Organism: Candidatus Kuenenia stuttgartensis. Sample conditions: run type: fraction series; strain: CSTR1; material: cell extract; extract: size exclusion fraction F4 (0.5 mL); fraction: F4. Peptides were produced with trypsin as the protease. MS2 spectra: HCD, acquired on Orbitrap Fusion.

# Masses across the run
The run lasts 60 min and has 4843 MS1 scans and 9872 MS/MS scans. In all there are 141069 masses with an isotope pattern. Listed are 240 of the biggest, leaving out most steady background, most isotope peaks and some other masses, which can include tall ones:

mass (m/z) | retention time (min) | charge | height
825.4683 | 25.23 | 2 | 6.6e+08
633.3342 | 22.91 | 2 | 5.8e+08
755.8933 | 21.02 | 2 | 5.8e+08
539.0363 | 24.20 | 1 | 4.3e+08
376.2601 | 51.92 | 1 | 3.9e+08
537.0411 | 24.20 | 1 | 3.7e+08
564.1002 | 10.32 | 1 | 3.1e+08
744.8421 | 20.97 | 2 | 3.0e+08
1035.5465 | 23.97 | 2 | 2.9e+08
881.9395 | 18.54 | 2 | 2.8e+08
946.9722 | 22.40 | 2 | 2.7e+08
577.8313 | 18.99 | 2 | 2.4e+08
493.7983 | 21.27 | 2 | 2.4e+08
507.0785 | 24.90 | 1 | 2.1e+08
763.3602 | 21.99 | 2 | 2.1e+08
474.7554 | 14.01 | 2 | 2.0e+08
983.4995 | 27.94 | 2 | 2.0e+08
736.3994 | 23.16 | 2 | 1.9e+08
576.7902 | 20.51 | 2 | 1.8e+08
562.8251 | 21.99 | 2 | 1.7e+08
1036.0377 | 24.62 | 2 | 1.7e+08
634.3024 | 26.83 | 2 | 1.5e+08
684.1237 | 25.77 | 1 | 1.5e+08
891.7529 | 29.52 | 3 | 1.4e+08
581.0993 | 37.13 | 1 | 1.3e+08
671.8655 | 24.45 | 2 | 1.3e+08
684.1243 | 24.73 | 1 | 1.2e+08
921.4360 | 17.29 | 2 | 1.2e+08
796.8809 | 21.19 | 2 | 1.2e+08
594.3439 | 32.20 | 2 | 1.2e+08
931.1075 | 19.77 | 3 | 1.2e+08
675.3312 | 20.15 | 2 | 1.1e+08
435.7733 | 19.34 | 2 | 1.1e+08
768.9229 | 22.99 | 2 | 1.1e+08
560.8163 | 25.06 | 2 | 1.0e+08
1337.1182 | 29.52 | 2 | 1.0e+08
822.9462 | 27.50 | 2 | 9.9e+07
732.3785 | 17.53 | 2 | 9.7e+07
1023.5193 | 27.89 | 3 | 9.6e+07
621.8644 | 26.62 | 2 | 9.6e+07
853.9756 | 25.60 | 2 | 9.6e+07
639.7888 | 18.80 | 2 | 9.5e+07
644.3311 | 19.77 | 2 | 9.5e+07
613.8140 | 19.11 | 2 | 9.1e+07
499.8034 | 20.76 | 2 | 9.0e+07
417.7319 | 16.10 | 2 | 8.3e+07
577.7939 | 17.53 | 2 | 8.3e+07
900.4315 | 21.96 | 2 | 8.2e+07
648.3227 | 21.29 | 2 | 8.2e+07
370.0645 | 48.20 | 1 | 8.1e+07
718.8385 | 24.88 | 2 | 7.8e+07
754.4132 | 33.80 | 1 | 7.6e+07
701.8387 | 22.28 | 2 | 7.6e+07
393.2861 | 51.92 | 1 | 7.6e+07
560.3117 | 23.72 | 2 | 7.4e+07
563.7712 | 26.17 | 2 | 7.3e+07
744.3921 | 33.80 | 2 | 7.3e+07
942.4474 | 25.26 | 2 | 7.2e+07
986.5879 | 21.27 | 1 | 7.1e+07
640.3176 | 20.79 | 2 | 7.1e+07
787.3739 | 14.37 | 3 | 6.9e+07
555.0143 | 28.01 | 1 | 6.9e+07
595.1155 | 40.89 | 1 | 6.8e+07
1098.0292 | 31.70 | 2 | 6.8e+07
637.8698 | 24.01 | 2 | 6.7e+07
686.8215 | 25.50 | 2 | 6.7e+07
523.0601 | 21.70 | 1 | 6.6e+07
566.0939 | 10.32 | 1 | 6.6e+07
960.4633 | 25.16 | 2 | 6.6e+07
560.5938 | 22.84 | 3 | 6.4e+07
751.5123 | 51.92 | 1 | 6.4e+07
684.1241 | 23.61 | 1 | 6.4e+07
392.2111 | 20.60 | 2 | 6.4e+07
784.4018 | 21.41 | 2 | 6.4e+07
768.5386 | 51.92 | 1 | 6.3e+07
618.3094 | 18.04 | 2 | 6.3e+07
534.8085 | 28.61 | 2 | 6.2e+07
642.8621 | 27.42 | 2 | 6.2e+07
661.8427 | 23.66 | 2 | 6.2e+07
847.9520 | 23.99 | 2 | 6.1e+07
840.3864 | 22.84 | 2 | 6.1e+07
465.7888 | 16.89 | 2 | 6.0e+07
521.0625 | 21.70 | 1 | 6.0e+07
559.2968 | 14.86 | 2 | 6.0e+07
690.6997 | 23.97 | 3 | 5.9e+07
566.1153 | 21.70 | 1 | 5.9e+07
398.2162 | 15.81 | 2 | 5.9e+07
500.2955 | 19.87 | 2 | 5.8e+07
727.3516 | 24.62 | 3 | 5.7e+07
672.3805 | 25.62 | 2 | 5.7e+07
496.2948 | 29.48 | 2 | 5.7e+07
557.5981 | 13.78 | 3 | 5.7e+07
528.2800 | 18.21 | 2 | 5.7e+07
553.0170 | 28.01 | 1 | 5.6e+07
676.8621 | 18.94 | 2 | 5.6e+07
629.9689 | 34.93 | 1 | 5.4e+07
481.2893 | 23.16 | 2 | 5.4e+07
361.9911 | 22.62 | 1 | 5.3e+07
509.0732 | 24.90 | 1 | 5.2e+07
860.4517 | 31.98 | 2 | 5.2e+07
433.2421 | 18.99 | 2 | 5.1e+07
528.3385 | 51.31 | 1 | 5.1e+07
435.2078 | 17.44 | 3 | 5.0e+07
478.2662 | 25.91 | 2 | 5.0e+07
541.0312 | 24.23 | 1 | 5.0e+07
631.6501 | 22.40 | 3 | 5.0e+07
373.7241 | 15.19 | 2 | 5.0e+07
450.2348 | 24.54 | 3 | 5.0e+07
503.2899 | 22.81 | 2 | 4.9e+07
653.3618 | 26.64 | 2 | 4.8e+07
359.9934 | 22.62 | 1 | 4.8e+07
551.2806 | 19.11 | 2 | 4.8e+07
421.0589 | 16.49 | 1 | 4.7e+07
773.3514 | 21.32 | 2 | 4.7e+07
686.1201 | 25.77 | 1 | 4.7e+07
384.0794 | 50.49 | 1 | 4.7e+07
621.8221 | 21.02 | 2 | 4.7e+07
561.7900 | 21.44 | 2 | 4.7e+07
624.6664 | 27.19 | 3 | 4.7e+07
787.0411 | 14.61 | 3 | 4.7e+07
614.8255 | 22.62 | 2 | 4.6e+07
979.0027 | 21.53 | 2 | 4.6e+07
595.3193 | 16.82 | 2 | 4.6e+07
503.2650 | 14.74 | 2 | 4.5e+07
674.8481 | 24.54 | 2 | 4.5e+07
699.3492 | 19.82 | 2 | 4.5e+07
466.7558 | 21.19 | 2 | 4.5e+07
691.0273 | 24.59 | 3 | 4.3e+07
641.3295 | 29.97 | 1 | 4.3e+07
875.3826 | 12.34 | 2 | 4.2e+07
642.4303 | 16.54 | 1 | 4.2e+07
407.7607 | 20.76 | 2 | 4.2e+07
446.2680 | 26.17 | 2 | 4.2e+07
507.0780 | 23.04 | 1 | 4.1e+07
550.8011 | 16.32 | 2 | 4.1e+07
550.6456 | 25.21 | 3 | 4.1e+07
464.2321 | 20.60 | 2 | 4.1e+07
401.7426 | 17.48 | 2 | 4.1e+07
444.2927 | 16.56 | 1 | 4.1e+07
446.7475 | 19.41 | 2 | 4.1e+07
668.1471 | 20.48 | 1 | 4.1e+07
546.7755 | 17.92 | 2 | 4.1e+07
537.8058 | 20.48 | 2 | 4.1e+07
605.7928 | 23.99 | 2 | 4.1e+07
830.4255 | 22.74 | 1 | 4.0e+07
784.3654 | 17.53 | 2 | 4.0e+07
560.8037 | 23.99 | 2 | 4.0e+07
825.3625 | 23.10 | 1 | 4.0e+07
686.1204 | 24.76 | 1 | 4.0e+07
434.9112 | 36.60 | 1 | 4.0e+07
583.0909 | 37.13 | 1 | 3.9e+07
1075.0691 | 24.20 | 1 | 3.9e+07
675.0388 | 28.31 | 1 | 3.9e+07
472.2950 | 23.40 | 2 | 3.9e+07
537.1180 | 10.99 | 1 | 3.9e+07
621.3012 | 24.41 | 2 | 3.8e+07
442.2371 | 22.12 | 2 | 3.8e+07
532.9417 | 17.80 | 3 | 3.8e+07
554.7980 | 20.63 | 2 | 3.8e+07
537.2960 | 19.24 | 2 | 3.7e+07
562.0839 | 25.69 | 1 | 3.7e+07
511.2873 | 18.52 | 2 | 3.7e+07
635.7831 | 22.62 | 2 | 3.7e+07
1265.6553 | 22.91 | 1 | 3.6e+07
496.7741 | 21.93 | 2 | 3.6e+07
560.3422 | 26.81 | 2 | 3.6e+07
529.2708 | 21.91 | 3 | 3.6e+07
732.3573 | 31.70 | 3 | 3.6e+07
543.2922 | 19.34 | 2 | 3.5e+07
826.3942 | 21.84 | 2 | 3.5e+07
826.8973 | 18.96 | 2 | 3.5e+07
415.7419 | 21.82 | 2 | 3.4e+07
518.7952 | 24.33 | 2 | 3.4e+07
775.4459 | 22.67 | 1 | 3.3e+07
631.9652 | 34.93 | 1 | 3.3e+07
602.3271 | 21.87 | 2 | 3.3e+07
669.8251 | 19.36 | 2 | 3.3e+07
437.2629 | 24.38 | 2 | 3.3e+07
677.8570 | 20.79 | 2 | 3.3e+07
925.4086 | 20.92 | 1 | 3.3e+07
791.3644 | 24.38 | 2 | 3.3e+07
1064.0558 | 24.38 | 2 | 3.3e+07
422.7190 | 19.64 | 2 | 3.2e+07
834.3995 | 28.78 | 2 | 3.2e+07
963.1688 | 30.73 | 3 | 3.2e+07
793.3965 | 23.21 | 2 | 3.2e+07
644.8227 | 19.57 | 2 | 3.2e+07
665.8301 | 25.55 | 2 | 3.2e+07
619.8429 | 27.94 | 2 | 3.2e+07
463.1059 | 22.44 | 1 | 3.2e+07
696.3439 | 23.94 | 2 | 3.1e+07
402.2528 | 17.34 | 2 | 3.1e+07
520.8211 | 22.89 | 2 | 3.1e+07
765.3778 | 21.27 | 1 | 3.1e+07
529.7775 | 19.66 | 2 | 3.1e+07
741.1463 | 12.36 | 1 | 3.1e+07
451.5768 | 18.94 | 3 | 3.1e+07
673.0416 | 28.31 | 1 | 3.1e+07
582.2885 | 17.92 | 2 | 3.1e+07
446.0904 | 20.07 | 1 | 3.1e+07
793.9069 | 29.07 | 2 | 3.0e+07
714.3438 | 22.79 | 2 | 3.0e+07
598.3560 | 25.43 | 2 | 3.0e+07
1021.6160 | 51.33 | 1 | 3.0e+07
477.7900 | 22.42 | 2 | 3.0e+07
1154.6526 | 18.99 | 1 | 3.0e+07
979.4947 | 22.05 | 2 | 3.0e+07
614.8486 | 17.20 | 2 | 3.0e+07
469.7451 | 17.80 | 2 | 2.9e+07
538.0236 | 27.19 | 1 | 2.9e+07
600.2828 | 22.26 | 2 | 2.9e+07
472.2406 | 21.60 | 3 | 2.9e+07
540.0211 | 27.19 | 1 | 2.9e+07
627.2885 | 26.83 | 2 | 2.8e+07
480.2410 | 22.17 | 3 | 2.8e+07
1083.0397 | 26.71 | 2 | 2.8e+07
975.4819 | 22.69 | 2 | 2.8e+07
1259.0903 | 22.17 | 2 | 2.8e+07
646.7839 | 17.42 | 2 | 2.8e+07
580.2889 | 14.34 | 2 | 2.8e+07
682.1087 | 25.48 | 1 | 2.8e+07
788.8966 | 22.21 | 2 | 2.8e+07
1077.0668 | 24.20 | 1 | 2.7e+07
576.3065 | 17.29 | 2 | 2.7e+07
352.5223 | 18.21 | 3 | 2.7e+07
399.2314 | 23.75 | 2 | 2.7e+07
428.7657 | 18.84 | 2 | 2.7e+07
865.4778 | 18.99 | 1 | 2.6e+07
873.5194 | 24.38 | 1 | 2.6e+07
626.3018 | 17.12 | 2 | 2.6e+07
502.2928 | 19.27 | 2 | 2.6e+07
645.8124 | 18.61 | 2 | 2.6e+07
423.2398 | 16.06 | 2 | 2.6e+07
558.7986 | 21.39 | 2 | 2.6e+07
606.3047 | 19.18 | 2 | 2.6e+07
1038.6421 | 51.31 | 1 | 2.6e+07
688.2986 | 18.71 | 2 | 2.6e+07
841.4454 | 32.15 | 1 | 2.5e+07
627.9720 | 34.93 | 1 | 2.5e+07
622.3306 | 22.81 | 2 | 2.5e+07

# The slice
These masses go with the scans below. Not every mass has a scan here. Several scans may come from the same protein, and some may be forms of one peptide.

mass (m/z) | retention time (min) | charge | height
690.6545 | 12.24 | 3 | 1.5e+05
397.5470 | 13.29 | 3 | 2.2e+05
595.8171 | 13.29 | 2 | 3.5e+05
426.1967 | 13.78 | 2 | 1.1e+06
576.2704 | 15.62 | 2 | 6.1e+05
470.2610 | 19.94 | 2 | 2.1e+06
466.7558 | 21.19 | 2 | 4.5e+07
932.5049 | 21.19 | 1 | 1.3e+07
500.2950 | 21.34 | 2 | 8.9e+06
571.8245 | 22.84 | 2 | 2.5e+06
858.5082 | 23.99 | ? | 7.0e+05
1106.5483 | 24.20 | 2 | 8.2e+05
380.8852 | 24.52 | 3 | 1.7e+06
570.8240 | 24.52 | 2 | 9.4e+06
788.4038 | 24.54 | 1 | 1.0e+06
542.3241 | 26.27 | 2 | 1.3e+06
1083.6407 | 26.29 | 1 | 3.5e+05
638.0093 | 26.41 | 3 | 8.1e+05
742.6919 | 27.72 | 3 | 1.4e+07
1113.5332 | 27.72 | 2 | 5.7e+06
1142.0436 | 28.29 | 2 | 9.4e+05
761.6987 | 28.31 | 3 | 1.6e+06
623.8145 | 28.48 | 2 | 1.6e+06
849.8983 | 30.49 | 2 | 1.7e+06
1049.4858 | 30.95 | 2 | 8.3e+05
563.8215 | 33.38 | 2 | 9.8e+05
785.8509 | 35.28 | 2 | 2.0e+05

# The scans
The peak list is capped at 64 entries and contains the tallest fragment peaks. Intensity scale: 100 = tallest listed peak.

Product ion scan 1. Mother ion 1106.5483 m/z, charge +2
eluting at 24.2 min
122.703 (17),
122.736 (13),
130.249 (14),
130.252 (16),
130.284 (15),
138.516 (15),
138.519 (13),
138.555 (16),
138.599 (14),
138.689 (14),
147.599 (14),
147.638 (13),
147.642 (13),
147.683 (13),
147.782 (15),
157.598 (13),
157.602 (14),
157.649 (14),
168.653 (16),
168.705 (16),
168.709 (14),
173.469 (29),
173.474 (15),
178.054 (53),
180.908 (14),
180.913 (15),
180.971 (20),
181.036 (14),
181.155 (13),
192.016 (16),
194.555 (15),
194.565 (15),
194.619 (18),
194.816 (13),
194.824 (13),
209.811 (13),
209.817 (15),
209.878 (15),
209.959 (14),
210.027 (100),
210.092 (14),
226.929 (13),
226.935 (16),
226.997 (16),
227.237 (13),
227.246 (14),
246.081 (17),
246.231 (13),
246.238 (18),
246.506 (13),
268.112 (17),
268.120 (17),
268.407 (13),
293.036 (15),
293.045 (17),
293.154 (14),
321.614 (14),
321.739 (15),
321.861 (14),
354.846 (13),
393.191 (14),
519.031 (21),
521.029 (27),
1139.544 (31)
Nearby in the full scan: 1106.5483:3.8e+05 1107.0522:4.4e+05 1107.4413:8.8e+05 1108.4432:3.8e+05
Ranked matches: unidentified

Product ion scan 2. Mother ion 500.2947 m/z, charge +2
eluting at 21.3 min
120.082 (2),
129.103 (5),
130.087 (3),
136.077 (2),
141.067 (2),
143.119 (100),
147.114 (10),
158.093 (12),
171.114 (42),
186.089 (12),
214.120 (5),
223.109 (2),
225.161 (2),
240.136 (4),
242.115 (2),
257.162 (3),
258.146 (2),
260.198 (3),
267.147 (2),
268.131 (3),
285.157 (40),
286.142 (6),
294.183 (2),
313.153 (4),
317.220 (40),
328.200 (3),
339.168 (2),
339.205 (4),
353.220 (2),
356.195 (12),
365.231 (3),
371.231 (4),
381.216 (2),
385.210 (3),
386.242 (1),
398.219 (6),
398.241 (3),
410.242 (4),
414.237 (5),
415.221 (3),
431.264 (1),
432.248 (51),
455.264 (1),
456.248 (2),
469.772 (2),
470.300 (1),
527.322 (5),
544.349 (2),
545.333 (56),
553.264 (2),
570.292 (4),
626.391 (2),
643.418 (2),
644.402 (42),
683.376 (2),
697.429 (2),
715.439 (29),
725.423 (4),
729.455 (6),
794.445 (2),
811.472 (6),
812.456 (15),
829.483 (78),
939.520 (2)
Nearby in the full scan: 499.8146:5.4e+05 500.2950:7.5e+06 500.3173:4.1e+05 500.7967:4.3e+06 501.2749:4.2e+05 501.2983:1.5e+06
Ranked matches: unknown
Some peaks fit a peptide that may have been co-isolated: AVNAVLNGIK/2 at m/z 499.80, with 147.114 (y(1)); 171.114 (b(2)); 260.198 (y(2)); 285.157 (b(3)); 317.220 (y(3)); 356.195 (b(4)); 431.264 (y(4)); 455.264 (b(5)); 544.349 (y(5)); 643.418 (y(6))

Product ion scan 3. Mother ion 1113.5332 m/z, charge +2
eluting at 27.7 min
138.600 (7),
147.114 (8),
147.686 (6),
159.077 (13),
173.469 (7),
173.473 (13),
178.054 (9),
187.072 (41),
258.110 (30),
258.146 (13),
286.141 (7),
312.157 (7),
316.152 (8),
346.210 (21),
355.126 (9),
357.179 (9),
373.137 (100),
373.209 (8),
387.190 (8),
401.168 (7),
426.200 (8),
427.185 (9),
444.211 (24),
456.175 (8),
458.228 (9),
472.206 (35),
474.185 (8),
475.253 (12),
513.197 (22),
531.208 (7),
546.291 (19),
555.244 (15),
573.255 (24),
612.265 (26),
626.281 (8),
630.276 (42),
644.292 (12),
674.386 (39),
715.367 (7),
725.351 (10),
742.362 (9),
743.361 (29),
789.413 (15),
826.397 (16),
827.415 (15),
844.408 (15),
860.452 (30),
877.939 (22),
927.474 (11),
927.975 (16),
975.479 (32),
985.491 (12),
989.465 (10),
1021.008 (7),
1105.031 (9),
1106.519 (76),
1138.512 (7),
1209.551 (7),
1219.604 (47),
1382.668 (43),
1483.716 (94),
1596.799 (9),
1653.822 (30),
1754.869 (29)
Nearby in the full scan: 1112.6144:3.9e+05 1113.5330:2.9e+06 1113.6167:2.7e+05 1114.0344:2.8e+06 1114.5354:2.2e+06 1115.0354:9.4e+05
Ranked matches:
1. DAADVTGITYIMDADKAEAQK (prob. 99%)
Protein: Glutamate synthase (NADPH) large chain (KsCSTR_24380, Q1Q3W5, Kuenenia stuttgartiensis)
Explained peaks: 147.114 (y(1)); 346.210 (y(3)); 475.253 (y(4)); 546.291 (y(5)); 674.386 (y(6)); 789.413 (y(7)); 860.452 (y(8)); 975.479 (y(9)); 1106.519 (y(10)); 1219.604 (y(11)); 1382.668 (y(12)); 1483.716 (y(13)); 742.362 (y(13)(2+)); 1596.799 (y(14)); 1653.822 (y(15)); 827.415 (y(15)(2+)); 1754.869 (y(16)); 877.939 (y(16)(2+)); 927.474 (y(17)(2+)); 187.072 (b(2)); 258.110 (b(3)); 373.137 (b(4)); 472.206 (b(5)); 573.255 (b(6)); 630.276 (b(7)); 743.361 (b(8)); 844.408 (b(9)); 258.146 (y(2)-NH3); 458.228 (y(4)-NH3); 355.126 (b(4)-H2O); 555.244 (b(6)-H2O); 612.265 (b(7)-H2O); 725.351 (b(8)-H2O); 826.397 (b(9)-H2O); 989.465 (b(10)-H2O); 159.077 (a(2)); 444.211 (a(5)); 715.367 (a(8)); 1105.031 (p-NH3(2+)); 286.141 (internal-ADV); 316.152 (internal-DVT); 357.179 (internal-AADV); 373.209 (internal-TGIT); 387.190 (internal-ADVT); 927.975 (y(17)(2+) M+1)

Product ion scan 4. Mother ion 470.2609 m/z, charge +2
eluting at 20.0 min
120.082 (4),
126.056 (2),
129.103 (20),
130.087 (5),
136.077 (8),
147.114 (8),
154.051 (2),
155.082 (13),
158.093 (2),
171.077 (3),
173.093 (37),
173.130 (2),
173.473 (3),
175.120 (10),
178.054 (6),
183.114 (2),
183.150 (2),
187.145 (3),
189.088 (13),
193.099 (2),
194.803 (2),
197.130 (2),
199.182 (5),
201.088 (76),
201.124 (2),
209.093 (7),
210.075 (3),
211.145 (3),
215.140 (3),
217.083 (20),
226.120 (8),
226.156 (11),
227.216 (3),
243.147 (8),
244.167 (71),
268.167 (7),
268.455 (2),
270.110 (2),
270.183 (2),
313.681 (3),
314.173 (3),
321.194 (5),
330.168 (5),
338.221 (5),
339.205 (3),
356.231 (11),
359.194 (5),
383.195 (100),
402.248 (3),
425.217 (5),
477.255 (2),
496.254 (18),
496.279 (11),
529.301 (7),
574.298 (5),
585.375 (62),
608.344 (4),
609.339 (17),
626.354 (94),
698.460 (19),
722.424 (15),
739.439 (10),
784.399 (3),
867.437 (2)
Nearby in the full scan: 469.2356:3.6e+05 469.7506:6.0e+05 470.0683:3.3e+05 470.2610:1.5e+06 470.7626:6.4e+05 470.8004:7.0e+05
Ranked matches:
1. AEIPGIDPK (prob. 99%)
Protein: Strongly similar to small heat shock protein (hsp_4, A0A2C9CKA3, Kuenenia stuttgartiensis)
Explained peaks: 147.114 (y(1)); 244.167 (y(2)); 359.194 (y(3)); 529.301 (y(5)); 626.354 (y(6)); 313.681 (y(6)(2+)); 739.439 (y(7)); 201.088 (b(2)); 314.173 (b(3)); 129.103 (y(1)-H2O); 130.087 (y(1)-NH3); 226.156 (y(2)-H2O); 608.344 (y(6)-H2O); 173.093 (a(2)); 155.082 (internal-PG); 183.150 (internal-IP-CO); 211.145 (internal-IP); 268.167 (internal-IPG); 383.195 (internal-PGID)

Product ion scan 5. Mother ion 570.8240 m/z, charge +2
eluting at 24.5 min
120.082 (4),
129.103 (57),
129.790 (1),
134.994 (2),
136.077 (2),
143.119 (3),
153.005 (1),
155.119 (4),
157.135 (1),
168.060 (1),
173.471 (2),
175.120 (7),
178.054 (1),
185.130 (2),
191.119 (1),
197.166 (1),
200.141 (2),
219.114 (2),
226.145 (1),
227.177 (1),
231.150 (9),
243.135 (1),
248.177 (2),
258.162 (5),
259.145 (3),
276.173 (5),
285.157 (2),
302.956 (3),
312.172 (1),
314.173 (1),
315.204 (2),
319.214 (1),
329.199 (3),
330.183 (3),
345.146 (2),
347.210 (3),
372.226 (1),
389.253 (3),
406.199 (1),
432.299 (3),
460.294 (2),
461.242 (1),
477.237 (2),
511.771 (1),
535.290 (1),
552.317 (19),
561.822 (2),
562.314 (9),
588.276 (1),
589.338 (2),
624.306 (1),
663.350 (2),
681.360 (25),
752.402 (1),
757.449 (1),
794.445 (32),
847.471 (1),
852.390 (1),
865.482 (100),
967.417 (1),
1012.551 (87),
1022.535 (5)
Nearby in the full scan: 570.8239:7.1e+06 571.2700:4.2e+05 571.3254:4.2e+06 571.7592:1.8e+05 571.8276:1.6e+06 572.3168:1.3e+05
Ranked matches:
1. KFALEYITR (prob. 99%)
Protein: Glutamate synthase (NADPH) large chain (KsCSTR_24380, Q1Q3W5, Kuenenia stuttgartiensis)
Explained peaks: 175.120 (y(1)); 389.253 (y(3)); 552.317 (y(4)); 681.360 (y(5)); 794.445 (y(6)); 1012.551 (y(8)); 276.173 (b(2)); 347.210 (b(3)); 460.294 (b(4)); 589.338 (b(5)); 752.402 (b(6)); 865.482 (b(7)); 372.226 (y(3)-NH3); 535.290 (y(4)-NH3); 663.350 (y(5)-H2O); 258.162 (b(2)-H2O); 259.145 (b(2)-NH3); 329.199 (b(3)-H2O); 330.183 (b(3)-NH3); 847.471 (b(7)-H2O); 248.177 (a(2)); 319.214 (a(3)); 432.299 (a(4)); 561.822 (p-H2O(2+)); 562.314 (p-NH3(2+)); 157.135 (internal-AL-CO); 185.130 (internal-AL); 191.119 (internal-FA-CO); 219.114 (internal-FA); 243.135 (internal-LE); 314.173 (internal-ALE); 406.199 (internal-LEY); 461.242 (internal-FALE); 477.237 (internal-ALEY); 120.082 (Imm-F); 136.077 (Imm-Y)

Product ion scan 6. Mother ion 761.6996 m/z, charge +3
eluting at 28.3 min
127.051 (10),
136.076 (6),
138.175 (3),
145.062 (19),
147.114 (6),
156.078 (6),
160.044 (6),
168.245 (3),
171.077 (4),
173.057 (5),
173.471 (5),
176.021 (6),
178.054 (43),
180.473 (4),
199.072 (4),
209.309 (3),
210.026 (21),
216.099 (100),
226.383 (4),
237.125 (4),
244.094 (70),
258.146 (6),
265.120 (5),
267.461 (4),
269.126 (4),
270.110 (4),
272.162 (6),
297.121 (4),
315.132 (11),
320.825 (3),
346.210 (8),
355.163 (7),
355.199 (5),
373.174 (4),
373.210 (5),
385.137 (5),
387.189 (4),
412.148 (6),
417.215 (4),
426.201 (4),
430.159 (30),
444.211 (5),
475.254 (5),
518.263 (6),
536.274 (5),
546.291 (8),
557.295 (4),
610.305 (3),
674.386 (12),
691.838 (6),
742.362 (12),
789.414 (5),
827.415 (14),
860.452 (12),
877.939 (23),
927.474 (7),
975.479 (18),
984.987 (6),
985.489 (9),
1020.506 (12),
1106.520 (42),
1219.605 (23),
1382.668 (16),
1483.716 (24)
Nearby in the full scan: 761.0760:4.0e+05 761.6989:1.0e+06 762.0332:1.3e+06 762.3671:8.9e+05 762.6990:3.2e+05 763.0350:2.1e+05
Compared with scan 3, the neutral mass is about 57.03 Da heavier. The peaks in common include that scan's y(10), y(11), y(12), y(13), y(13)(2+), y(15)(2+), y(16)(2+) and y(17)(2+). Moved by the same mass: that scan's b(2) to 244.094, b(3) to 315.132, b(4) to 430.159.
Ranked matches:
1. [Carbamidomethyl]-DAADVTGITYIMDADKAEAQK (prob. 80%)
2. D[Carbamidomethyl]AADVTGITYIMDADKAEAQK (prob. 10%)
These differ only in where the modification sits.
Protein: Glutamate synthase (NADPH) large chain (KsCSTR_24380, Q1Q3W5, Kuenenia stuttgartiensis)
Explained peaks for the first candidate: 147.114 (y(1)); 346.210 (y(3)); 475.254 (y(4)); 546.291 (y(5)); 674.386 (y(6)); 789.414 (y(7)); 860.452 (y(8)); 975.479 (y(9)); 1106.520 (y(10)); 1219.605 (y(11)); 610.305 (y(11)(2+)); 1382.668 (y(12)); 691.838 (y(12)(2+)); 1483.716 (y(13)); 742.362 (y(13)(2+)); 827.415 (y(15)(2+)); 877.939 (y(16)(2+)); 927.474 (y(17)(2+)); 984.987 (y(18)(2+)); 1020.506 (y(19)(2+)); 173.057 (b(1)); 244.094 (b(2)); 315.132 (b(3)); 430.159 (b(4)); 258.146 (y(2)-NH3); 297.121 (b(3)-H2O); 412.148 (b(4)-H2O); 145.062 (a(1)); 216.099 (a(2)); 237.125 (internal-TY-CO); 265.120 (internal-TY); 272.162 (internal-TGI); 373.174 (internal-DVTG); 373.210 (internal-TGIT); 387.189 (internal-ADVT); 444.211 (internal-DKAE); 136.076 (Imm-Y); 985.489 (y(18)(2+) M+1)

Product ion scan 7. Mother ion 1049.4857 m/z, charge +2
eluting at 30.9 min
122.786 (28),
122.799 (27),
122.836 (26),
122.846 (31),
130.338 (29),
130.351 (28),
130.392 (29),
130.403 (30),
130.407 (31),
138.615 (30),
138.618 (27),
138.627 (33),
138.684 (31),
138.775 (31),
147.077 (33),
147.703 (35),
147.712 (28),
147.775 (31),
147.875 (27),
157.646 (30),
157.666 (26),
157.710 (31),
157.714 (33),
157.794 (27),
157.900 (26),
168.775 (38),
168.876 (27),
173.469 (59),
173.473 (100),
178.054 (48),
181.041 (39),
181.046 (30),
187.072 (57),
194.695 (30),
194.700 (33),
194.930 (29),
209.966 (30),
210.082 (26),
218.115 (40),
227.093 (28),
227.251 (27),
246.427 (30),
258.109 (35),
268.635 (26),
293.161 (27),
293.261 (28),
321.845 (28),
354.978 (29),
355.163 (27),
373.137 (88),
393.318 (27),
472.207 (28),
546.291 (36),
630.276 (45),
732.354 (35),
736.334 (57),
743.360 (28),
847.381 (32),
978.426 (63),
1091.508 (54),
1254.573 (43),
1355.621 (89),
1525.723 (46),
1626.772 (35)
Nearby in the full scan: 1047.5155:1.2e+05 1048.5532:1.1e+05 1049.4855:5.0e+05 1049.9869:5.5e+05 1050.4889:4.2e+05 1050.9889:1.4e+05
Relative to scan 3, this peptide measures about 128.10 Da lighter. The peaks in common include that scan's b(2), b(3), b(4), b(5), b(7) and b(8). Shifted by that mass: that scan's y(3) to 218.115 (y(2) here), y(6) to 546.291 (y(5) here), y(8) to 732.354 (y(7) here), y(9) to 847.381 (y(8) here), y(10) to 978.426 (y(9) here).
Ranked matches:
1. DAADVTGITYIMDADKAEAQ (prob. 99%)
Protein: Glutamate synthase (NADPH) large chain (KsCSTR_24380, Q1Q3W5, Kuenenia stuttgartiensis)
Explained peaks: 147.077 (y(1)); 218.115 (y(2)); 546.291 (y(5)); 732.354 (y(7)); 847.381 (y(8)); 978.426 (y(9)); 1091.508 (y(10)); 1254.573 (y(11)); 1355.621 (y(12)); 1525.723 (y(14)); 1626.772 (y(15)); 187.072 (b(2)); 258.109 (b(3)); 373.137 (b(4)); 472.207 (b(5)); 630.276 (b(7)); 743.360 (b(8))

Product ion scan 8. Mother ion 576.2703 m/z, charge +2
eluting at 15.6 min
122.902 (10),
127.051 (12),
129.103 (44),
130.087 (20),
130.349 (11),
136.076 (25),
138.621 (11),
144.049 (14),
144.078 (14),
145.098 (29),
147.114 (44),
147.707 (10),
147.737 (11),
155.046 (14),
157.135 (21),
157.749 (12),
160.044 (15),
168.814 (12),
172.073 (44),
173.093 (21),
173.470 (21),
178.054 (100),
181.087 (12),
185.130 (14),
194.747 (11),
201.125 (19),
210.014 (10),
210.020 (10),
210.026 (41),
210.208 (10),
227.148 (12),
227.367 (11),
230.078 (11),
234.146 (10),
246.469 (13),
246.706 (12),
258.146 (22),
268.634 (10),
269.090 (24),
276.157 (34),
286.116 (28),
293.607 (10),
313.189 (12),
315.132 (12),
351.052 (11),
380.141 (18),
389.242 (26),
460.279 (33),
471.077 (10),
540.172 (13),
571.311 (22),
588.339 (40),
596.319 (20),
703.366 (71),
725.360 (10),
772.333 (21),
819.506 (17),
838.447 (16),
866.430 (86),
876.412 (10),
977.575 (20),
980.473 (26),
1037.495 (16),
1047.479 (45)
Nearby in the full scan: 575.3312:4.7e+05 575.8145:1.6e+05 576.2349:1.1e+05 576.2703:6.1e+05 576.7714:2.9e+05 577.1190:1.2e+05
Ranked matches:
1. NGNYDQALEK (prob. 99%)
Protein: Uncharacterized protein (KSMBR1_0710, A0A2C9CBY3, Kuenenia stuttgartiensis)
Explained peaks: 147.114 (y(1)); 276.157 (y(2)); 389.242 (y(3)); 460.279 (y(4)); 588.339 (y(5)); 703.366 (y(6)); 866.430 (y(7)); 980.473 (y(8)); 1037.495 (y(9)); 172.073 (b(2)); 286.116 (b(3)); 129.103 (y(1)-H2O); 130.087 (y(1)-NH3); 258.146 (y(2)-H2O); 571.311 (y(5)-NH3); 155.046 (b(2)-NH3); 269.090 (b(3)-NH3); 144.078 (a(2)); 315.132 (internal-DQA); 136.076 (Imm-Y)
Likely co-fragmented peptide: ALQIEPNHTK/2 at m/z 575.81, with 185.130 (b(2)); 313.189 (b(3)); 596.319 (y(5)); 725.360 (y(6)); 838.447 (y(7))

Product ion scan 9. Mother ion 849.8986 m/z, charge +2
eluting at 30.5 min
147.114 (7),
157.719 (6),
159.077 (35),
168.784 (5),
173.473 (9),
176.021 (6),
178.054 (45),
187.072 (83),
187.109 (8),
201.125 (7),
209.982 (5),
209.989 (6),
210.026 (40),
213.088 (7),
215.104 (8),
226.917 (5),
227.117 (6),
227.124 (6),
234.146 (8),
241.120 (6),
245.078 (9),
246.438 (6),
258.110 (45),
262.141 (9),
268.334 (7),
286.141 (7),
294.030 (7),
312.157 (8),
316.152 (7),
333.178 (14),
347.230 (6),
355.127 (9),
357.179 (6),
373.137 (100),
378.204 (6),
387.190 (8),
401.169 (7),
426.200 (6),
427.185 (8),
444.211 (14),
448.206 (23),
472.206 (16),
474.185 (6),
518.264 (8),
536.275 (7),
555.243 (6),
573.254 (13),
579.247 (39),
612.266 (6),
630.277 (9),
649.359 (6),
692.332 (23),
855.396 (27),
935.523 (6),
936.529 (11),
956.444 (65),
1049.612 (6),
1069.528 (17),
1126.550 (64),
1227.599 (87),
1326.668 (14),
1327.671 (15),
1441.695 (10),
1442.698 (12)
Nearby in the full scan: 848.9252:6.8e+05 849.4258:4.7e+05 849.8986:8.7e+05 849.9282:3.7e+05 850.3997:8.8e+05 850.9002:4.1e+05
Relative to scan 7, the neutral mass is about 399.17 Da lighter. Shared peaks include scan 7's b(2), b(3), b(4), b(5) and b(7). Moved by the same mass: that scan's y(5) to 147.114 (y(1) here), y(7) to 333.178 (y(3) here), y(8) to 448.206 (y(4) here), y(9) to 579.247 (y(5) here), y(10) to 692.332 (y(6) here).
Ranked matches:
1. DAADVTGITYIMDADK (prob. 99%)
Protein: Glutamate synthase (NADPH) large chain (KsCSTR_24380, Q1Q3W5, Kuenenia stuttgartiensis)
Explained peaks: 147.114 (y(1)); 262.141 (y(2)); 333.178 (y(3)); 448.206 (y(4)); 579.247 (y(5)); 692.332 (y(6)); 855.396 (y(7)); 956.444 (y(8)); 1069.528 (y(9)); 1126.550 (y(10)); 1227.599 (y(11)); 1326.668 (y(12)); 1441.695 (y(13)); 187.072 (b(2)); 258.110 (b(3)); 373.137 (b(4)); 472.206 (b(5)); 573.254 (b(6)); 630.277 (b(7)); 316.152 (y(3)-NH3); 355.127 (b(4)-H2O); 555.243 (b(6)-H2O); 612.266 (b(7)-H2O); 159.077 (a(2)); 444.211 (a(5)); 187.109 (internal-DV-CO); 201.125 (internal-VT); 215.104 (internal-DV); 286.141 (internal-ADV); 357.179 (internal-AADV); 378.204 (internal-ITY); 387.190 (internal-ADVT); 1327.671 (y(12) M+1); 1442.698 (y(13) M+1)

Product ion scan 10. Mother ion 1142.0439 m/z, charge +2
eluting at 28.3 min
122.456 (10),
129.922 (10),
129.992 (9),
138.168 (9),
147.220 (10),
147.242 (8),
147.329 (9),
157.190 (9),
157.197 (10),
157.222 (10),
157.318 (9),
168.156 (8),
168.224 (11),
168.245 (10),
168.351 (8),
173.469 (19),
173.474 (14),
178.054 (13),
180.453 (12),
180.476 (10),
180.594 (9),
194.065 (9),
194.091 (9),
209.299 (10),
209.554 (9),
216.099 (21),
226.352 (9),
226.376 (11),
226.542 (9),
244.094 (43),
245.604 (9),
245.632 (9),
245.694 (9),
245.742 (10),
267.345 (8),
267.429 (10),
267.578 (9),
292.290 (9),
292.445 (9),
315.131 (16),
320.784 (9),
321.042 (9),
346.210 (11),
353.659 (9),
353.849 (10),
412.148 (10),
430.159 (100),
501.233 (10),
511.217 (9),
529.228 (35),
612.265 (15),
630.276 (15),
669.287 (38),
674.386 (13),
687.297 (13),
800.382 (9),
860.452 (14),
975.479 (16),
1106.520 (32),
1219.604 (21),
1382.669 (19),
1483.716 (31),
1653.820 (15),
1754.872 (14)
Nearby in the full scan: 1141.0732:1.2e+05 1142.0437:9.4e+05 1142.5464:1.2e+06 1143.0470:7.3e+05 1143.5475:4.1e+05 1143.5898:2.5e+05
Against scan 3, this peptide measures about 57.02 Da heavier. Shared peaks include scan 3's y(8), y(9), y(10), y(11), y(12), y(13), y(15) and y(16). Shifted by that mass: scan 3's b(2) to 244.094, b(3) to 315.131, b(4) to 430.159, b(5) to 529.228, b(6) to 630.276.
Ranked matches:
1. [Carbamidomethyl]-DAADVTGITYIMDADKAEAQK (prob. 75%)
Protein: Glutamate synthase (NADPH) large chain (KsCSTR_24380, Q1Q3W5, Kuenenia stuttgartiensis), if the peptide is right
Explained peaks: 346.210 (y(3)); 674.386 (y(6)); 860.452 (y(8)); 975.479 (y(9)); 1106.520 (y(10)); 1219.604 (y(11)); 1382.669 (y(12)); 1483.716 (y(13)); 1653.820 (y(15)); 1754.872 (y(16)); 244.094 (b(2)); 315.131 (b(3)); 430.159 (b(4)); 529.228 (b(5)); 630.276 (b(6)); 687.297 (b(7)); 800.382 (b(8)); 412.148 (b(4)-H2O); 511.217 (b(5)-H2O); 612.265 (b(6)-H2O); 669.287 (b(7)-H2O); 216.099 (a(2)); 501.233 (a(5))

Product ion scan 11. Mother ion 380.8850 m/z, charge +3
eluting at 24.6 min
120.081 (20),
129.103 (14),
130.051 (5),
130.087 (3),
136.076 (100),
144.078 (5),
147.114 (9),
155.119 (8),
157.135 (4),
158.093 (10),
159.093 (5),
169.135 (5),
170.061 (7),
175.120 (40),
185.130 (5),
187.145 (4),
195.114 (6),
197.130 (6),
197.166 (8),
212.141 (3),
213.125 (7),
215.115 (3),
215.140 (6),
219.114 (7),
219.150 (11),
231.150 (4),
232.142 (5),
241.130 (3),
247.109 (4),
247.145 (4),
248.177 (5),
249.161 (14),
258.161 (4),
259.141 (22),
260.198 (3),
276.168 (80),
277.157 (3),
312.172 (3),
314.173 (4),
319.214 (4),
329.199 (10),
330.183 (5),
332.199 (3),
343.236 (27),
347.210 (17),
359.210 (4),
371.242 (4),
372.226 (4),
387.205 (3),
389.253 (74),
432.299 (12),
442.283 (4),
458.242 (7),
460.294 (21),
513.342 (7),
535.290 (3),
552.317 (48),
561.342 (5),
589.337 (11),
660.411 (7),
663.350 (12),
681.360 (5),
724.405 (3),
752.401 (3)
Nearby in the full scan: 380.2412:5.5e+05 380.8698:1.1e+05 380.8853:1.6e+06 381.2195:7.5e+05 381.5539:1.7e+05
Same neutral mass as scan 5, in a different charge state and at about the same time. Shared peaks include scan 5's b(3), b(4), b(5), b(6), y(1), y(3), y(4) and y(5).
Ranked matches:
1. KFALEYITR (prob. 99%)
Protein: Glutamate synthase (NADPH) large chain (KsCSTR_24380, Q1Q3W5, Kuenenia stuttgartiensis)
Explained peaks: 175.120 (y(1)); 389.253 (y(3)); 552.317 (y(4)); 681.360 (y(5)); 347.210 (b(3)); 460.294 (b(4)); 589.337 (b(5)); 752.401 (b(6)); 158.093 (y(1)-NH3); 371.242 (y(3)-H2O); 372.226 (y(3)-NH3); 535.290 (y(4)-NH3); 663.350 (y(5)-H2O); 258.161 (b(2)-H2O); 329.199 (b(3)-H2O); 330.183 (b(3)-NH3); 442.283 (b(4)-H2O); 248.177 (a(2)); 319.214 (a(3)); 432.299 (a(4)); 561.342 (a(5)); 724.405 (a(6)); 157.135 (internal-AL-CO); 185.130 (internal-AL); 187.145 (internal-IT-CO); 197.130 (internal-IT-H2O); 215.140 (internal-IT); 219.114 (internal-FA); 249.161 (internal-YI-CO); 277.157 (internal-YI); 314.173 (internal-ALE); 332.199 (internal-FAL); 120.081 (Imm-F); 136.076 (Imm-Y)

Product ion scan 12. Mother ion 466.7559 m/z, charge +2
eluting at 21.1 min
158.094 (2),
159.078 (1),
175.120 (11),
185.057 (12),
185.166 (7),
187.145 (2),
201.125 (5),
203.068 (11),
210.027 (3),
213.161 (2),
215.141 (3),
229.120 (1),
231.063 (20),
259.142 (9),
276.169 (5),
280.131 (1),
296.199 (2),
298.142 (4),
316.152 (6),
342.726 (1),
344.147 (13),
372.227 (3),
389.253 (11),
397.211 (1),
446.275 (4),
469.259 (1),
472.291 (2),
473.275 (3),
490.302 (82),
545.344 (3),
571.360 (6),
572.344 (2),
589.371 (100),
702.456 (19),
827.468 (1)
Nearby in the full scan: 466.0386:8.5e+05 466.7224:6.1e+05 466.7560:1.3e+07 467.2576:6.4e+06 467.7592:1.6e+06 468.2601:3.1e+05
Ranked matches:
1. DDIVTLTR (prob. 99%)
Protein: Glutamate synthase (NADPH) large chain (KsCSTR_24380, Q1Q3W5, Kuenenia stuttgartiensis)
Explained peaks: 175.120 (y(1)); 276.169 (y(2)); 389.253 (y(3)); 490.302 (y(4)); 589.371 (y(5)); 702.456 (y(6)); 231.063 (b(2)); 344.147 (b(3)); 158.094 (y(1)-NH3); 259.142 (y(2)-NH3); 372.227 (y(3)-NH3); 472.291 (y(4)-H2O); 473.275 (y(4)-NH3); 571.360 (y(5)-H2O); 572.344 (y(5)-NH3); 342.726 (y(6)-H2O(2+)); 203.068 (a(2)); 316.152 (a(3)); 185.166 (internal-IV-CO); 187.145 (internal-TL-CO); 201.125 (internal-VT); 213.161 (internal-IV); 215.141 (internal-TL); 229.120 (internal-DI)

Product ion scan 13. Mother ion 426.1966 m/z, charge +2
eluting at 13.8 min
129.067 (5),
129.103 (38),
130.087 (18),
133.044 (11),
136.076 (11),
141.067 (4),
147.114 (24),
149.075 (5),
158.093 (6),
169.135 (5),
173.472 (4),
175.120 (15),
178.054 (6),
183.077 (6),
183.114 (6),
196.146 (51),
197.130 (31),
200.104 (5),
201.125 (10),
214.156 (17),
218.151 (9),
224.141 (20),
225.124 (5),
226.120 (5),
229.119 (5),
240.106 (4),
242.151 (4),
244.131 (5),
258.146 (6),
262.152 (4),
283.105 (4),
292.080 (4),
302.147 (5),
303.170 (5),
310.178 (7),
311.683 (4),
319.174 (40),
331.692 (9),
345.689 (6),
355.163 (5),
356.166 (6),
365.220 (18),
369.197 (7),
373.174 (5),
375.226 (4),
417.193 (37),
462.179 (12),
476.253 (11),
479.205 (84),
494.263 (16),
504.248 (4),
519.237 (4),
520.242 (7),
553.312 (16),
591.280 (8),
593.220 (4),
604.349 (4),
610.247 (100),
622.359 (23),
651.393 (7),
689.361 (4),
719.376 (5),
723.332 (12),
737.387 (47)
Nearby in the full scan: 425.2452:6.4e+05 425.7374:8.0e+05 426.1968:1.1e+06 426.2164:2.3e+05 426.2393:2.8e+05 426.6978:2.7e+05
Ranked matches:
1. QLMC[Carbamidomethyl]GSR (prob. 99%)
Protein: Glutamate synthase (NADPH) large chain (KsCSTR_24380, Q1Q3W5, Kuenenia stuttgartiensis)
Explained peaks: 175.120 (y(1)); 262.152 (y(2)); 319.174 (y(3)); 479.205 (y(4)); 240.106 (y(4)(2+)); 610.247 (y(5)); 723.332 (y(6)); 242.151 (b(2)); 158.093 (y(1)-NH3); 302.147 (y(3)-NH3); 462.179 (y(4)-NH3); 593.220 (y(5)-NH3); 224.141 (b(2)-H2O); 225.124 (b(2)-NH3); 356.166 (b(3)-NH3); 214.156 (a(2)); 417.193 (p-H2O(2+)); 292.080 (internal-MC[Carbamidomethyl]); 133.044 (Imm-C(cam))

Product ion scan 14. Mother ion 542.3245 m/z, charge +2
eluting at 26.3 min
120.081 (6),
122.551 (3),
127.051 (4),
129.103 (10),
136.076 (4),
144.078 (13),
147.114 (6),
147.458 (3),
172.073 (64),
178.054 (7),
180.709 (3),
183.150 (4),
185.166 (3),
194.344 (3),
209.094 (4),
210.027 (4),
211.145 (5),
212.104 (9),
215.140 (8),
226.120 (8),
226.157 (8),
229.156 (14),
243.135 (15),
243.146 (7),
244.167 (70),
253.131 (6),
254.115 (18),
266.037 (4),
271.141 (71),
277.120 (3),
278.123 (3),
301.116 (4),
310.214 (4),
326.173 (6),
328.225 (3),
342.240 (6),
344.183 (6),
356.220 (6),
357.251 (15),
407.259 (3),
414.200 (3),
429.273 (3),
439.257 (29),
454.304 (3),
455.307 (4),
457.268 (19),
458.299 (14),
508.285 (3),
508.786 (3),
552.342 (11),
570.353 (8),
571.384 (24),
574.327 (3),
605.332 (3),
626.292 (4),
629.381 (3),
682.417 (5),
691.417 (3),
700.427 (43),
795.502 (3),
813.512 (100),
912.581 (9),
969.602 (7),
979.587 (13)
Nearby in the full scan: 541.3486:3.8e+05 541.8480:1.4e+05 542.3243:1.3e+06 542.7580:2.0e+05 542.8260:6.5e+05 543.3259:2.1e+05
Ranked matches:
1. NGVLEITLPK (prob. 99%)
Protein: Strongly similar to small heat shock protein (hsp_4, A0A2C9CKA3, Kuenenia stuttgartiensis)
Explained peaks: 147.114 (y(1)); 244.167 (y(2)); 357.251 (y(3)); 458.299 (y(4)); 571.384 (y(5)); 700.427 (y(6)); 813.512 (y(7)); 407.259 (y(7)(2+)); 912.581 (y(8)); 969.602 (y(9)); 172.073 (b(2)); 271.141 (b(3)); 129.103 (y(1)-H2O); 226.157 (y(2)-H2O); 682.417 (y(6)-H2O); 795.502 (y(7)-H2O); 253.131 (b(3)-H2O); 254.115 (b(3)-NH3); 144.078 (a(2)); 243.146 (a(3)); 183.150 (internal-LP-CO); 211.145 (internal-LP); 215.140 (internal-IT); 243.135 (internal-LE); 310.214 (internal-ITL-H2O); 326.173 (internal-EIT-H2O); 328.225 (internal-ITL); 344.183 (internal-EIT); 356.220 (internal-LEI); 457.268 (internal-LEIT)

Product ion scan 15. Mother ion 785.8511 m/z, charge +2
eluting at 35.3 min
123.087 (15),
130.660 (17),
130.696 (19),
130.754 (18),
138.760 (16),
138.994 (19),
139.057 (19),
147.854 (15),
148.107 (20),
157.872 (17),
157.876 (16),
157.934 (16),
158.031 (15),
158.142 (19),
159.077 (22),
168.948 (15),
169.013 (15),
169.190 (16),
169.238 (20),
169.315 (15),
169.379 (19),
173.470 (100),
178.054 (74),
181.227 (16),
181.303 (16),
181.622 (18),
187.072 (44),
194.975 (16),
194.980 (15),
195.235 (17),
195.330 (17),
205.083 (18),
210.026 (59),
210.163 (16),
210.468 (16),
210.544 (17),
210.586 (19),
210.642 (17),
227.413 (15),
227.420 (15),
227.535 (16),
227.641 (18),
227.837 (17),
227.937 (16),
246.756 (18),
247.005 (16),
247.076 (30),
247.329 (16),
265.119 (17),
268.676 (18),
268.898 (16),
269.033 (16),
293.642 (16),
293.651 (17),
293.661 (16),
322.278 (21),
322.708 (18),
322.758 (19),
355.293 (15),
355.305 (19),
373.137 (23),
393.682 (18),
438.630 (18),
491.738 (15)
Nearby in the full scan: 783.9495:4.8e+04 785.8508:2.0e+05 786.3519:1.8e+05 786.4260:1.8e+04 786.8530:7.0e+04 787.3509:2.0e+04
Ranked matches:
1. DAADVTGITYIMDAD (prob. 30%)
Protein: Glutamate synthase (NADPH) large chain (KsCSTR_24380, Q1Q3W5, Kuenenia stuttgartiensis), if the peptide is right
Explained peaks: 205.083 (y(2)); 187.072 (b(2)); 373.137 (b(4)); 159.077 (a(2))

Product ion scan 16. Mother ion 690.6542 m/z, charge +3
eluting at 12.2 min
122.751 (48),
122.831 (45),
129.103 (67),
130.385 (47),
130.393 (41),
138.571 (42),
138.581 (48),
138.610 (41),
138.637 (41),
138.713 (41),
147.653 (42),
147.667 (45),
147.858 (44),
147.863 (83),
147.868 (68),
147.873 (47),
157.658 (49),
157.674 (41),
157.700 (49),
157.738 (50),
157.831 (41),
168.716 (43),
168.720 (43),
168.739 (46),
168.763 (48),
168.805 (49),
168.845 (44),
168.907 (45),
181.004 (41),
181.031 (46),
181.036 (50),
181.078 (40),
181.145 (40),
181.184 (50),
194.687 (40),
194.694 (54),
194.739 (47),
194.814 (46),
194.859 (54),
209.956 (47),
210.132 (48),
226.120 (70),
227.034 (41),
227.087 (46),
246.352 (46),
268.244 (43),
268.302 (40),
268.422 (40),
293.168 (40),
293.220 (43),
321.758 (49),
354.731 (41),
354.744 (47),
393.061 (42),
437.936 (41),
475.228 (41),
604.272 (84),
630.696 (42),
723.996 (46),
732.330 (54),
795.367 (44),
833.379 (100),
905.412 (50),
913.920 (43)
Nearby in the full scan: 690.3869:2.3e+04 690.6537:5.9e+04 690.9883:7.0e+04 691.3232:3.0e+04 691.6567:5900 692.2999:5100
Ranked matches:
1. DKPPTQQQDAQTQEEGNR (prob. 85%)
Protein: Uncharacterized protein (KSMBR1_0710, A0A2C9CBY3, Kuenenia stuttgartiensis)
Explained peaks: 475.228 (y(4)); 604.272 (y(5)); 732.330 (y(6)); 833.379 (y(7)); 913.920 (y(16)(2+)); 905.412 (y(16)-NH3(2+)); 226.120 (b(2)-H2O)

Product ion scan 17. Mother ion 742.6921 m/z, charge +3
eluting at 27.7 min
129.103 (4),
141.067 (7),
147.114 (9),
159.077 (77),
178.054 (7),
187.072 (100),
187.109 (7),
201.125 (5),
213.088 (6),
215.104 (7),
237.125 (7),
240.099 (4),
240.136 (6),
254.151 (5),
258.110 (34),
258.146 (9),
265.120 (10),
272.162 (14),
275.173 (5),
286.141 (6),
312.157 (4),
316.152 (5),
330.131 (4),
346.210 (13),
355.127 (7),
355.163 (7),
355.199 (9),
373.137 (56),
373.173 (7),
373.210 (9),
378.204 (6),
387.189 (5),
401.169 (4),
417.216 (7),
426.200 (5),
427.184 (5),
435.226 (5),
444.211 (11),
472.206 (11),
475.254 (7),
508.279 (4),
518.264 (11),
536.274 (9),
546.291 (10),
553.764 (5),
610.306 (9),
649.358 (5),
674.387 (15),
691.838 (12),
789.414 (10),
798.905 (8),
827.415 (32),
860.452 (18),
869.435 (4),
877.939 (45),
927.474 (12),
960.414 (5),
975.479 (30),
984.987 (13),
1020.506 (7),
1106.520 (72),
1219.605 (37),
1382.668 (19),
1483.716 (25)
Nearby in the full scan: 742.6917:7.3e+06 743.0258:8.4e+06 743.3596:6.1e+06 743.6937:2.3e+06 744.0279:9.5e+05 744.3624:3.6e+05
The same neutral mass as scan 3, at another charge and at about the same time. The peaks in common include that scan's y(9), y(10), y(11), y(12), y(13), y(15)(2+), y(16)(2+) and y(17)(2+).
Ranked matches:
1. DAADVTGITYIMDADKAEAQK (prob. 99%)
Protein: Glutamate synthase (NADPH) large chain (KsCSTR_24380, Q1Q3W5, Kuenenia stuttgartiensis)
Explained peaks: 147.114 (y(1)); 275.173 (y(2)); 346.210 (y(3)); 475.254 (y(4)); 546.291 (y(5)); 674.387 (y(6)); 789.414 (y(7)); 860.452 (y(8)); 975.479 (y(9)); 1106.520 (y(10)); 553.764 (y(10)(2+)); 1219.605 (y(11)); 610.306 (y(11)(2+)); 1382.668 (y(12)); 691.838 (y(12)(2+)); 1483.716 (y(13)); 798.905 (y(14)(2+)); 827.415 (y(15)(2+)); 877.939 (y(16)(2+)); 927.474 (y(17)(2+)); 984.987 (y(18)(2+)); 1020.506 (y(19)(2+)); 187.072 (b(2)); 258.110 (b(3)); 373.137 (b(4)); 472.206 (b(5)); 129.103 (y(1)-H2O); 258.146 (y(2)-NH3); 240.099 (b(3)-H2O); 355.127 (b(4)-H2O); 159.077 (a(2)); 444.211 (a(5)); 187.109 (internal-DV-CO); 201.125 (internal-VT); 215.104 (internal-DV); 237.125 (internal-TY-CO); 254.151 (internal-TGI-H2O); 265.120 (internal-TY); 272.162 (internal-TGI); 286.141 (internal-ADV); 316.152 (internal-DVT); 373.173 (internal-DVTG); 373.210 (internal-TGIT); 378.204 (internal-ITY); 387.189 (internal-ADVT); 435.226 (internal-GITY)

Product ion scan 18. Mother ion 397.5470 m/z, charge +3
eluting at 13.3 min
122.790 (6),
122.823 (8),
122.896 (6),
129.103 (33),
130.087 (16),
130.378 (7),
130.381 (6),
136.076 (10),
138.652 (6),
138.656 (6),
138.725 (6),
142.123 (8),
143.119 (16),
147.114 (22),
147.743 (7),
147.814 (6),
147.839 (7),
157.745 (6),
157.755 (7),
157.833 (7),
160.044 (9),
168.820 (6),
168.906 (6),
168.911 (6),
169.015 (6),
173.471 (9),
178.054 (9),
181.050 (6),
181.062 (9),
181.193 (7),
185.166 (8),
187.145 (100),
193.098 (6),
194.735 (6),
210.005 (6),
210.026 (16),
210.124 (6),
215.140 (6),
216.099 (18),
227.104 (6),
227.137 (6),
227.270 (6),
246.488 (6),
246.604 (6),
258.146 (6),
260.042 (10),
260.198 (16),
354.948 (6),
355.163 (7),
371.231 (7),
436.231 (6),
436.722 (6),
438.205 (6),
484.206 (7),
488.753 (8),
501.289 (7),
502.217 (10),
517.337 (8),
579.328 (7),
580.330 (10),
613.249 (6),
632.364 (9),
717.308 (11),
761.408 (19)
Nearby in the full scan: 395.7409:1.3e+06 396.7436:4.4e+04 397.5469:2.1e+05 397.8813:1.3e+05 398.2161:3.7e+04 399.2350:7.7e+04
Ranked matches:
1. TISQEDKEIK (prob. 99%)
Protein: Translation initiation factor IF-2 (infB, Q1Q1G5, Kuenenia stuttgartiensis)
Explained peaks: 147.114 (y(1)); 260.198 (y(2)); 517.337 (y(4)); 632.364 (y(5)); 761.408 (y(6)); 488.753 (y(8)(2+)); 215.140 (b(2)); 129.103 (y(1)-H2O); 130.087 (y(1)-NH3); 371.231 (y(3)-H2O); 436.231 (y(7)-H2O(2+)); 436.722 (y(7)-NH3(2+)); 187.145 (a(2)); 502.217 (internal-EDKE)

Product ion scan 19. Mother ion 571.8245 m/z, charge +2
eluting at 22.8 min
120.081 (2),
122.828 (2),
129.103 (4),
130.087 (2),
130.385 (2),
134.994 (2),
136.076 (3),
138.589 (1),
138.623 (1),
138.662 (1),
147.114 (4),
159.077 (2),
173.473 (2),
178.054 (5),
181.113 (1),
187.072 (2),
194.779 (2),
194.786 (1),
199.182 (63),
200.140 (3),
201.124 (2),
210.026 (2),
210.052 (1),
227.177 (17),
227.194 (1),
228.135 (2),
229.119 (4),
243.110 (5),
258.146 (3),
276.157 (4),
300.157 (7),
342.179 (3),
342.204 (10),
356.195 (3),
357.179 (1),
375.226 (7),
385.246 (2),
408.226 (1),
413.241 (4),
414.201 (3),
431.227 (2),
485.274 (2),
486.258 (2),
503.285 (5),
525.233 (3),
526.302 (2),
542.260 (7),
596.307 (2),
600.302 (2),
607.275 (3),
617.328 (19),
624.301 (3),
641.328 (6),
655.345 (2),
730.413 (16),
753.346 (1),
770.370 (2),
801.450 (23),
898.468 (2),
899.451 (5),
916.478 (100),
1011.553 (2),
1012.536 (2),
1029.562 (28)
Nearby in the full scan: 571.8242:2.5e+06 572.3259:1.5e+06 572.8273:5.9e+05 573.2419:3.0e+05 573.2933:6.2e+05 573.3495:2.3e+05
Ranked matches:
1. ILDALNQVEK (prob. 99%)
Protein: Uncharacterized protein (KSMBR1_0710, A0A2C9CBY3, Kuenenia stuttgartiensis)
Explained peaks: 147.114 (y(1)); 276.157 (y(2)); 375.226 (y(3)); 503.285 (y(4)); 617.328 (y(5)); 730.413 (y(6)); 801.450 (y(7)); 916.478 (y(8)); 1029.562 (y(9)); 227.177 (b(2)); 342.204 (b(3)); 413.241 (b(4)); 129.103 (y(1)-H2O); 130.087 (y(1)-NH3); 258.146 (y(2)-H2O); 485.274 (y(4)-H2O); 486.258 (y(4)-NH3); 600.302 (y(5)-NH3); 898.468 (y(8)-H2O); 899.451 (y(8)-NH3); 1011.553 (y(9)-H2O); 1012.536 (y(9)-NH3); 199.182 (a(2)); 385.246 (a(4)); 159.077 (internal-DA-CO); 187.072 (internal-DA); 200.140 (internal-LN-CO); 201.124 (internal-LD-CO); 228.135 (internal-LN); 229.119 (internal-LD); 243.110 (internal-NQ); 300.157 (internal-LDA); 342.179 (internal-NQV); 356.195 (internal-LNQ); 357.179 (internal-QVE); 414.201 (internal-DALN)

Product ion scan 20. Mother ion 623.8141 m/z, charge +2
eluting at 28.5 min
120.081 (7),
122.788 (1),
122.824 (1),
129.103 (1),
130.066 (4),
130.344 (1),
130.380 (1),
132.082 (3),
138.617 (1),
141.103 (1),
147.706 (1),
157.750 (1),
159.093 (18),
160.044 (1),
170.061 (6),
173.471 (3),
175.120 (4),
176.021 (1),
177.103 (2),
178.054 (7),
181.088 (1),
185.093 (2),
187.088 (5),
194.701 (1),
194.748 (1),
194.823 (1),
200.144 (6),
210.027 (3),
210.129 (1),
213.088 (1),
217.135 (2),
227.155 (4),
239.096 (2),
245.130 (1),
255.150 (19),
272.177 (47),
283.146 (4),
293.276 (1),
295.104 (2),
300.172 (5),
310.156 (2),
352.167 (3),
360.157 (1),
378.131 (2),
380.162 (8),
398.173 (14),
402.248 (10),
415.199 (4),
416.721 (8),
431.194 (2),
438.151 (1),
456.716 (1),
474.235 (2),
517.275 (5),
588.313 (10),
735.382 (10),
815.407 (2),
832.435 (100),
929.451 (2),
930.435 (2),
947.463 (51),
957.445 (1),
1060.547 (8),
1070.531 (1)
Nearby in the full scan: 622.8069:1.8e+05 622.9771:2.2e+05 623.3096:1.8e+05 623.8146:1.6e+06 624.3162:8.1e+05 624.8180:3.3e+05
Ranked matches:
1. WIDPFADQVR (prob. 99%)
Protein: Uncharacterized protein (KSMBR1_0710, A0A2C9CBY3, Kuenenia stuttgartiensis)
Explained peaks: 175.120 (y(1)); 402.248 (y(3)); 517.275 (y(4)); 588.313 (y(5)); 735.382 (y(6)); 832.435 (y(7)); 416.721 (y(7)(2+)); 947.463 (y(8)); 474.235 (y(8)(2+)); 1060.547 (y(9)); 300.172 (b(2)); 415.199 (b(3)); 815.407 (y(7)-NH3); 929.451 (y(8)-H2O); 930.435 (y(8)-NH3); 272.177 (a(2)); 185.093 (internal-DP-CO); 213.088 (internal-DP); 217.135 (internal-PF-CO); 245.130 (internal-PF); 360.157 (internal-DPF); 431.194 (internal-DPFA); 120.081 (Imm-F); 159.093 (Imm-W)

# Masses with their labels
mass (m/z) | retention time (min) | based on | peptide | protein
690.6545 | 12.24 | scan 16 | DKPPTQQQDAQTQEEGNR | Uncharacterized protein (A0A2C9CBY3)
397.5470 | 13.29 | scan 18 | TISQEDKEIK | infB
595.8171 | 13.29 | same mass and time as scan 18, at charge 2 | TISQEDKEIK | infB
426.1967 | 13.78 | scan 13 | QLMC[Carbamidomethyl]GSR | Glutamate synthase (NADPH) large chain (Q1Q3W5)
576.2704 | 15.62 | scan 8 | NGNYDQALEK | Uncharacterized protein (A0A2C9CBY3)
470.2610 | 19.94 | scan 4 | AEIPGIDPK | Strongly similar to small heat shock protein (A0A2C9CKA3)
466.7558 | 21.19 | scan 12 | DDIVTLTR | Glutamate synthase (NADPH) large chain (Q1Q3W5)
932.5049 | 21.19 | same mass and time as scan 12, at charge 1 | DDIVTLTR | Glutamate synthase (NADPH) large chain (Q1Q3W5)
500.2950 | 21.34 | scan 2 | unknown | -
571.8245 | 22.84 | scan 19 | ILDALNQVEK | Uncharacterized protein (A0A2C9CBY3)
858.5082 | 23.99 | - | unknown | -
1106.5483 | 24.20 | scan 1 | unknown | -
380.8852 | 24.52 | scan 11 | KFALEYITR | Glutamate synthase (NADPH) large chain (Q1Q3W5)
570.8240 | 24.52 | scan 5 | KFALEYITR | Glutamate synthase (NADPH) large chain (Q1Q3W5)
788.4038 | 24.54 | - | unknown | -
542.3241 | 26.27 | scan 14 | NGVLEITLPK | Strongly similar to small heat shock protein (A0A2C9CKA3)
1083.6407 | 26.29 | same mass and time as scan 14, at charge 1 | NGVLEITLPK | Strongly similar to small heat shock protein (A0A2C9CKA3)
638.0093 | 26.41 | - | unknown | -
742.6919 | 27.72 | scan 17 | DAADVTGITYIMDADKAEAQK | Glutamate synthase (NADPH) large chain (Q1Q3W5)
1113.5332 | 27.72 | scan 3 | DAADVTGITYIMDADKAEAQK | Glutamate synthase (NADPH) large chain (Q1Q3W5)
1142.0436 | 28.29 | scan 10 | [Carbamidomethyl]-DAADVTGITYIMDADKAEAQK (uncertain) | Glutamate synthase (NADPH) large chain (Q1Q3W5), if the peptide is right
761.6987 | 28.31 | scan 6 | [Carbamidomethyl]-DAADVTGITYIMDADKAEAQK (site uncertain) | Glutamate synthase (NADPH) large chain (Q1Q3W5)
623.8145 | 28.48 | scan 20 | WIDPFADQVR | Uncharacterized protein (A0A2C9CBY3)
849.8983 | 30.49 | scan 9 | DAADVTGITYIMDADK | Glutamate synthase (NADPH) large chain (Q1Q3W5)
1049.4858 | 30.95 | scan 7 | DAADVTGITYIMDADKAEAQ | Glutamate synthase (NADPH) large chain (Q1Q3W5)
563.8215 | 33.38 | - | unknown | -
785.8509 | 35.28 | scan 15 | DAADVTGITYIMDAD (only a guess) | Glutamate synthase (NADPH) large chain (Q1Q3W5), if the peptide is right

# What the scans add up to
- Scans 3, 5, 6, 7, 9, 11, 12, 13 and 17: 6 peptides of Glutamate synthase (NADPH) large chain (KsCSTR_24380, Q1Q3W5, Kuenenia stuttgartiensis). These scans cover residues 477-521 of its 579 residues. Scans 10 and 15 may belong here too.
- Scans 4 and 14: 2 peptides of Strongly similar to small heat shock protein (hsp_4, A0A2C9CKA3, Kuenenia stuttgartiensis). These scans cover residues 58-66 and 125-134 of its 148 residues.
- Scans 8, 16, 19 and 20: 4 peptides of Uncharacterized protein (KSMBR1_0710, A0A2C9CBY3, Kuenenia stuttgartiensis). These scans cover residues 17-26, 34-43, 236-253 and 263-272 of its 293 residues.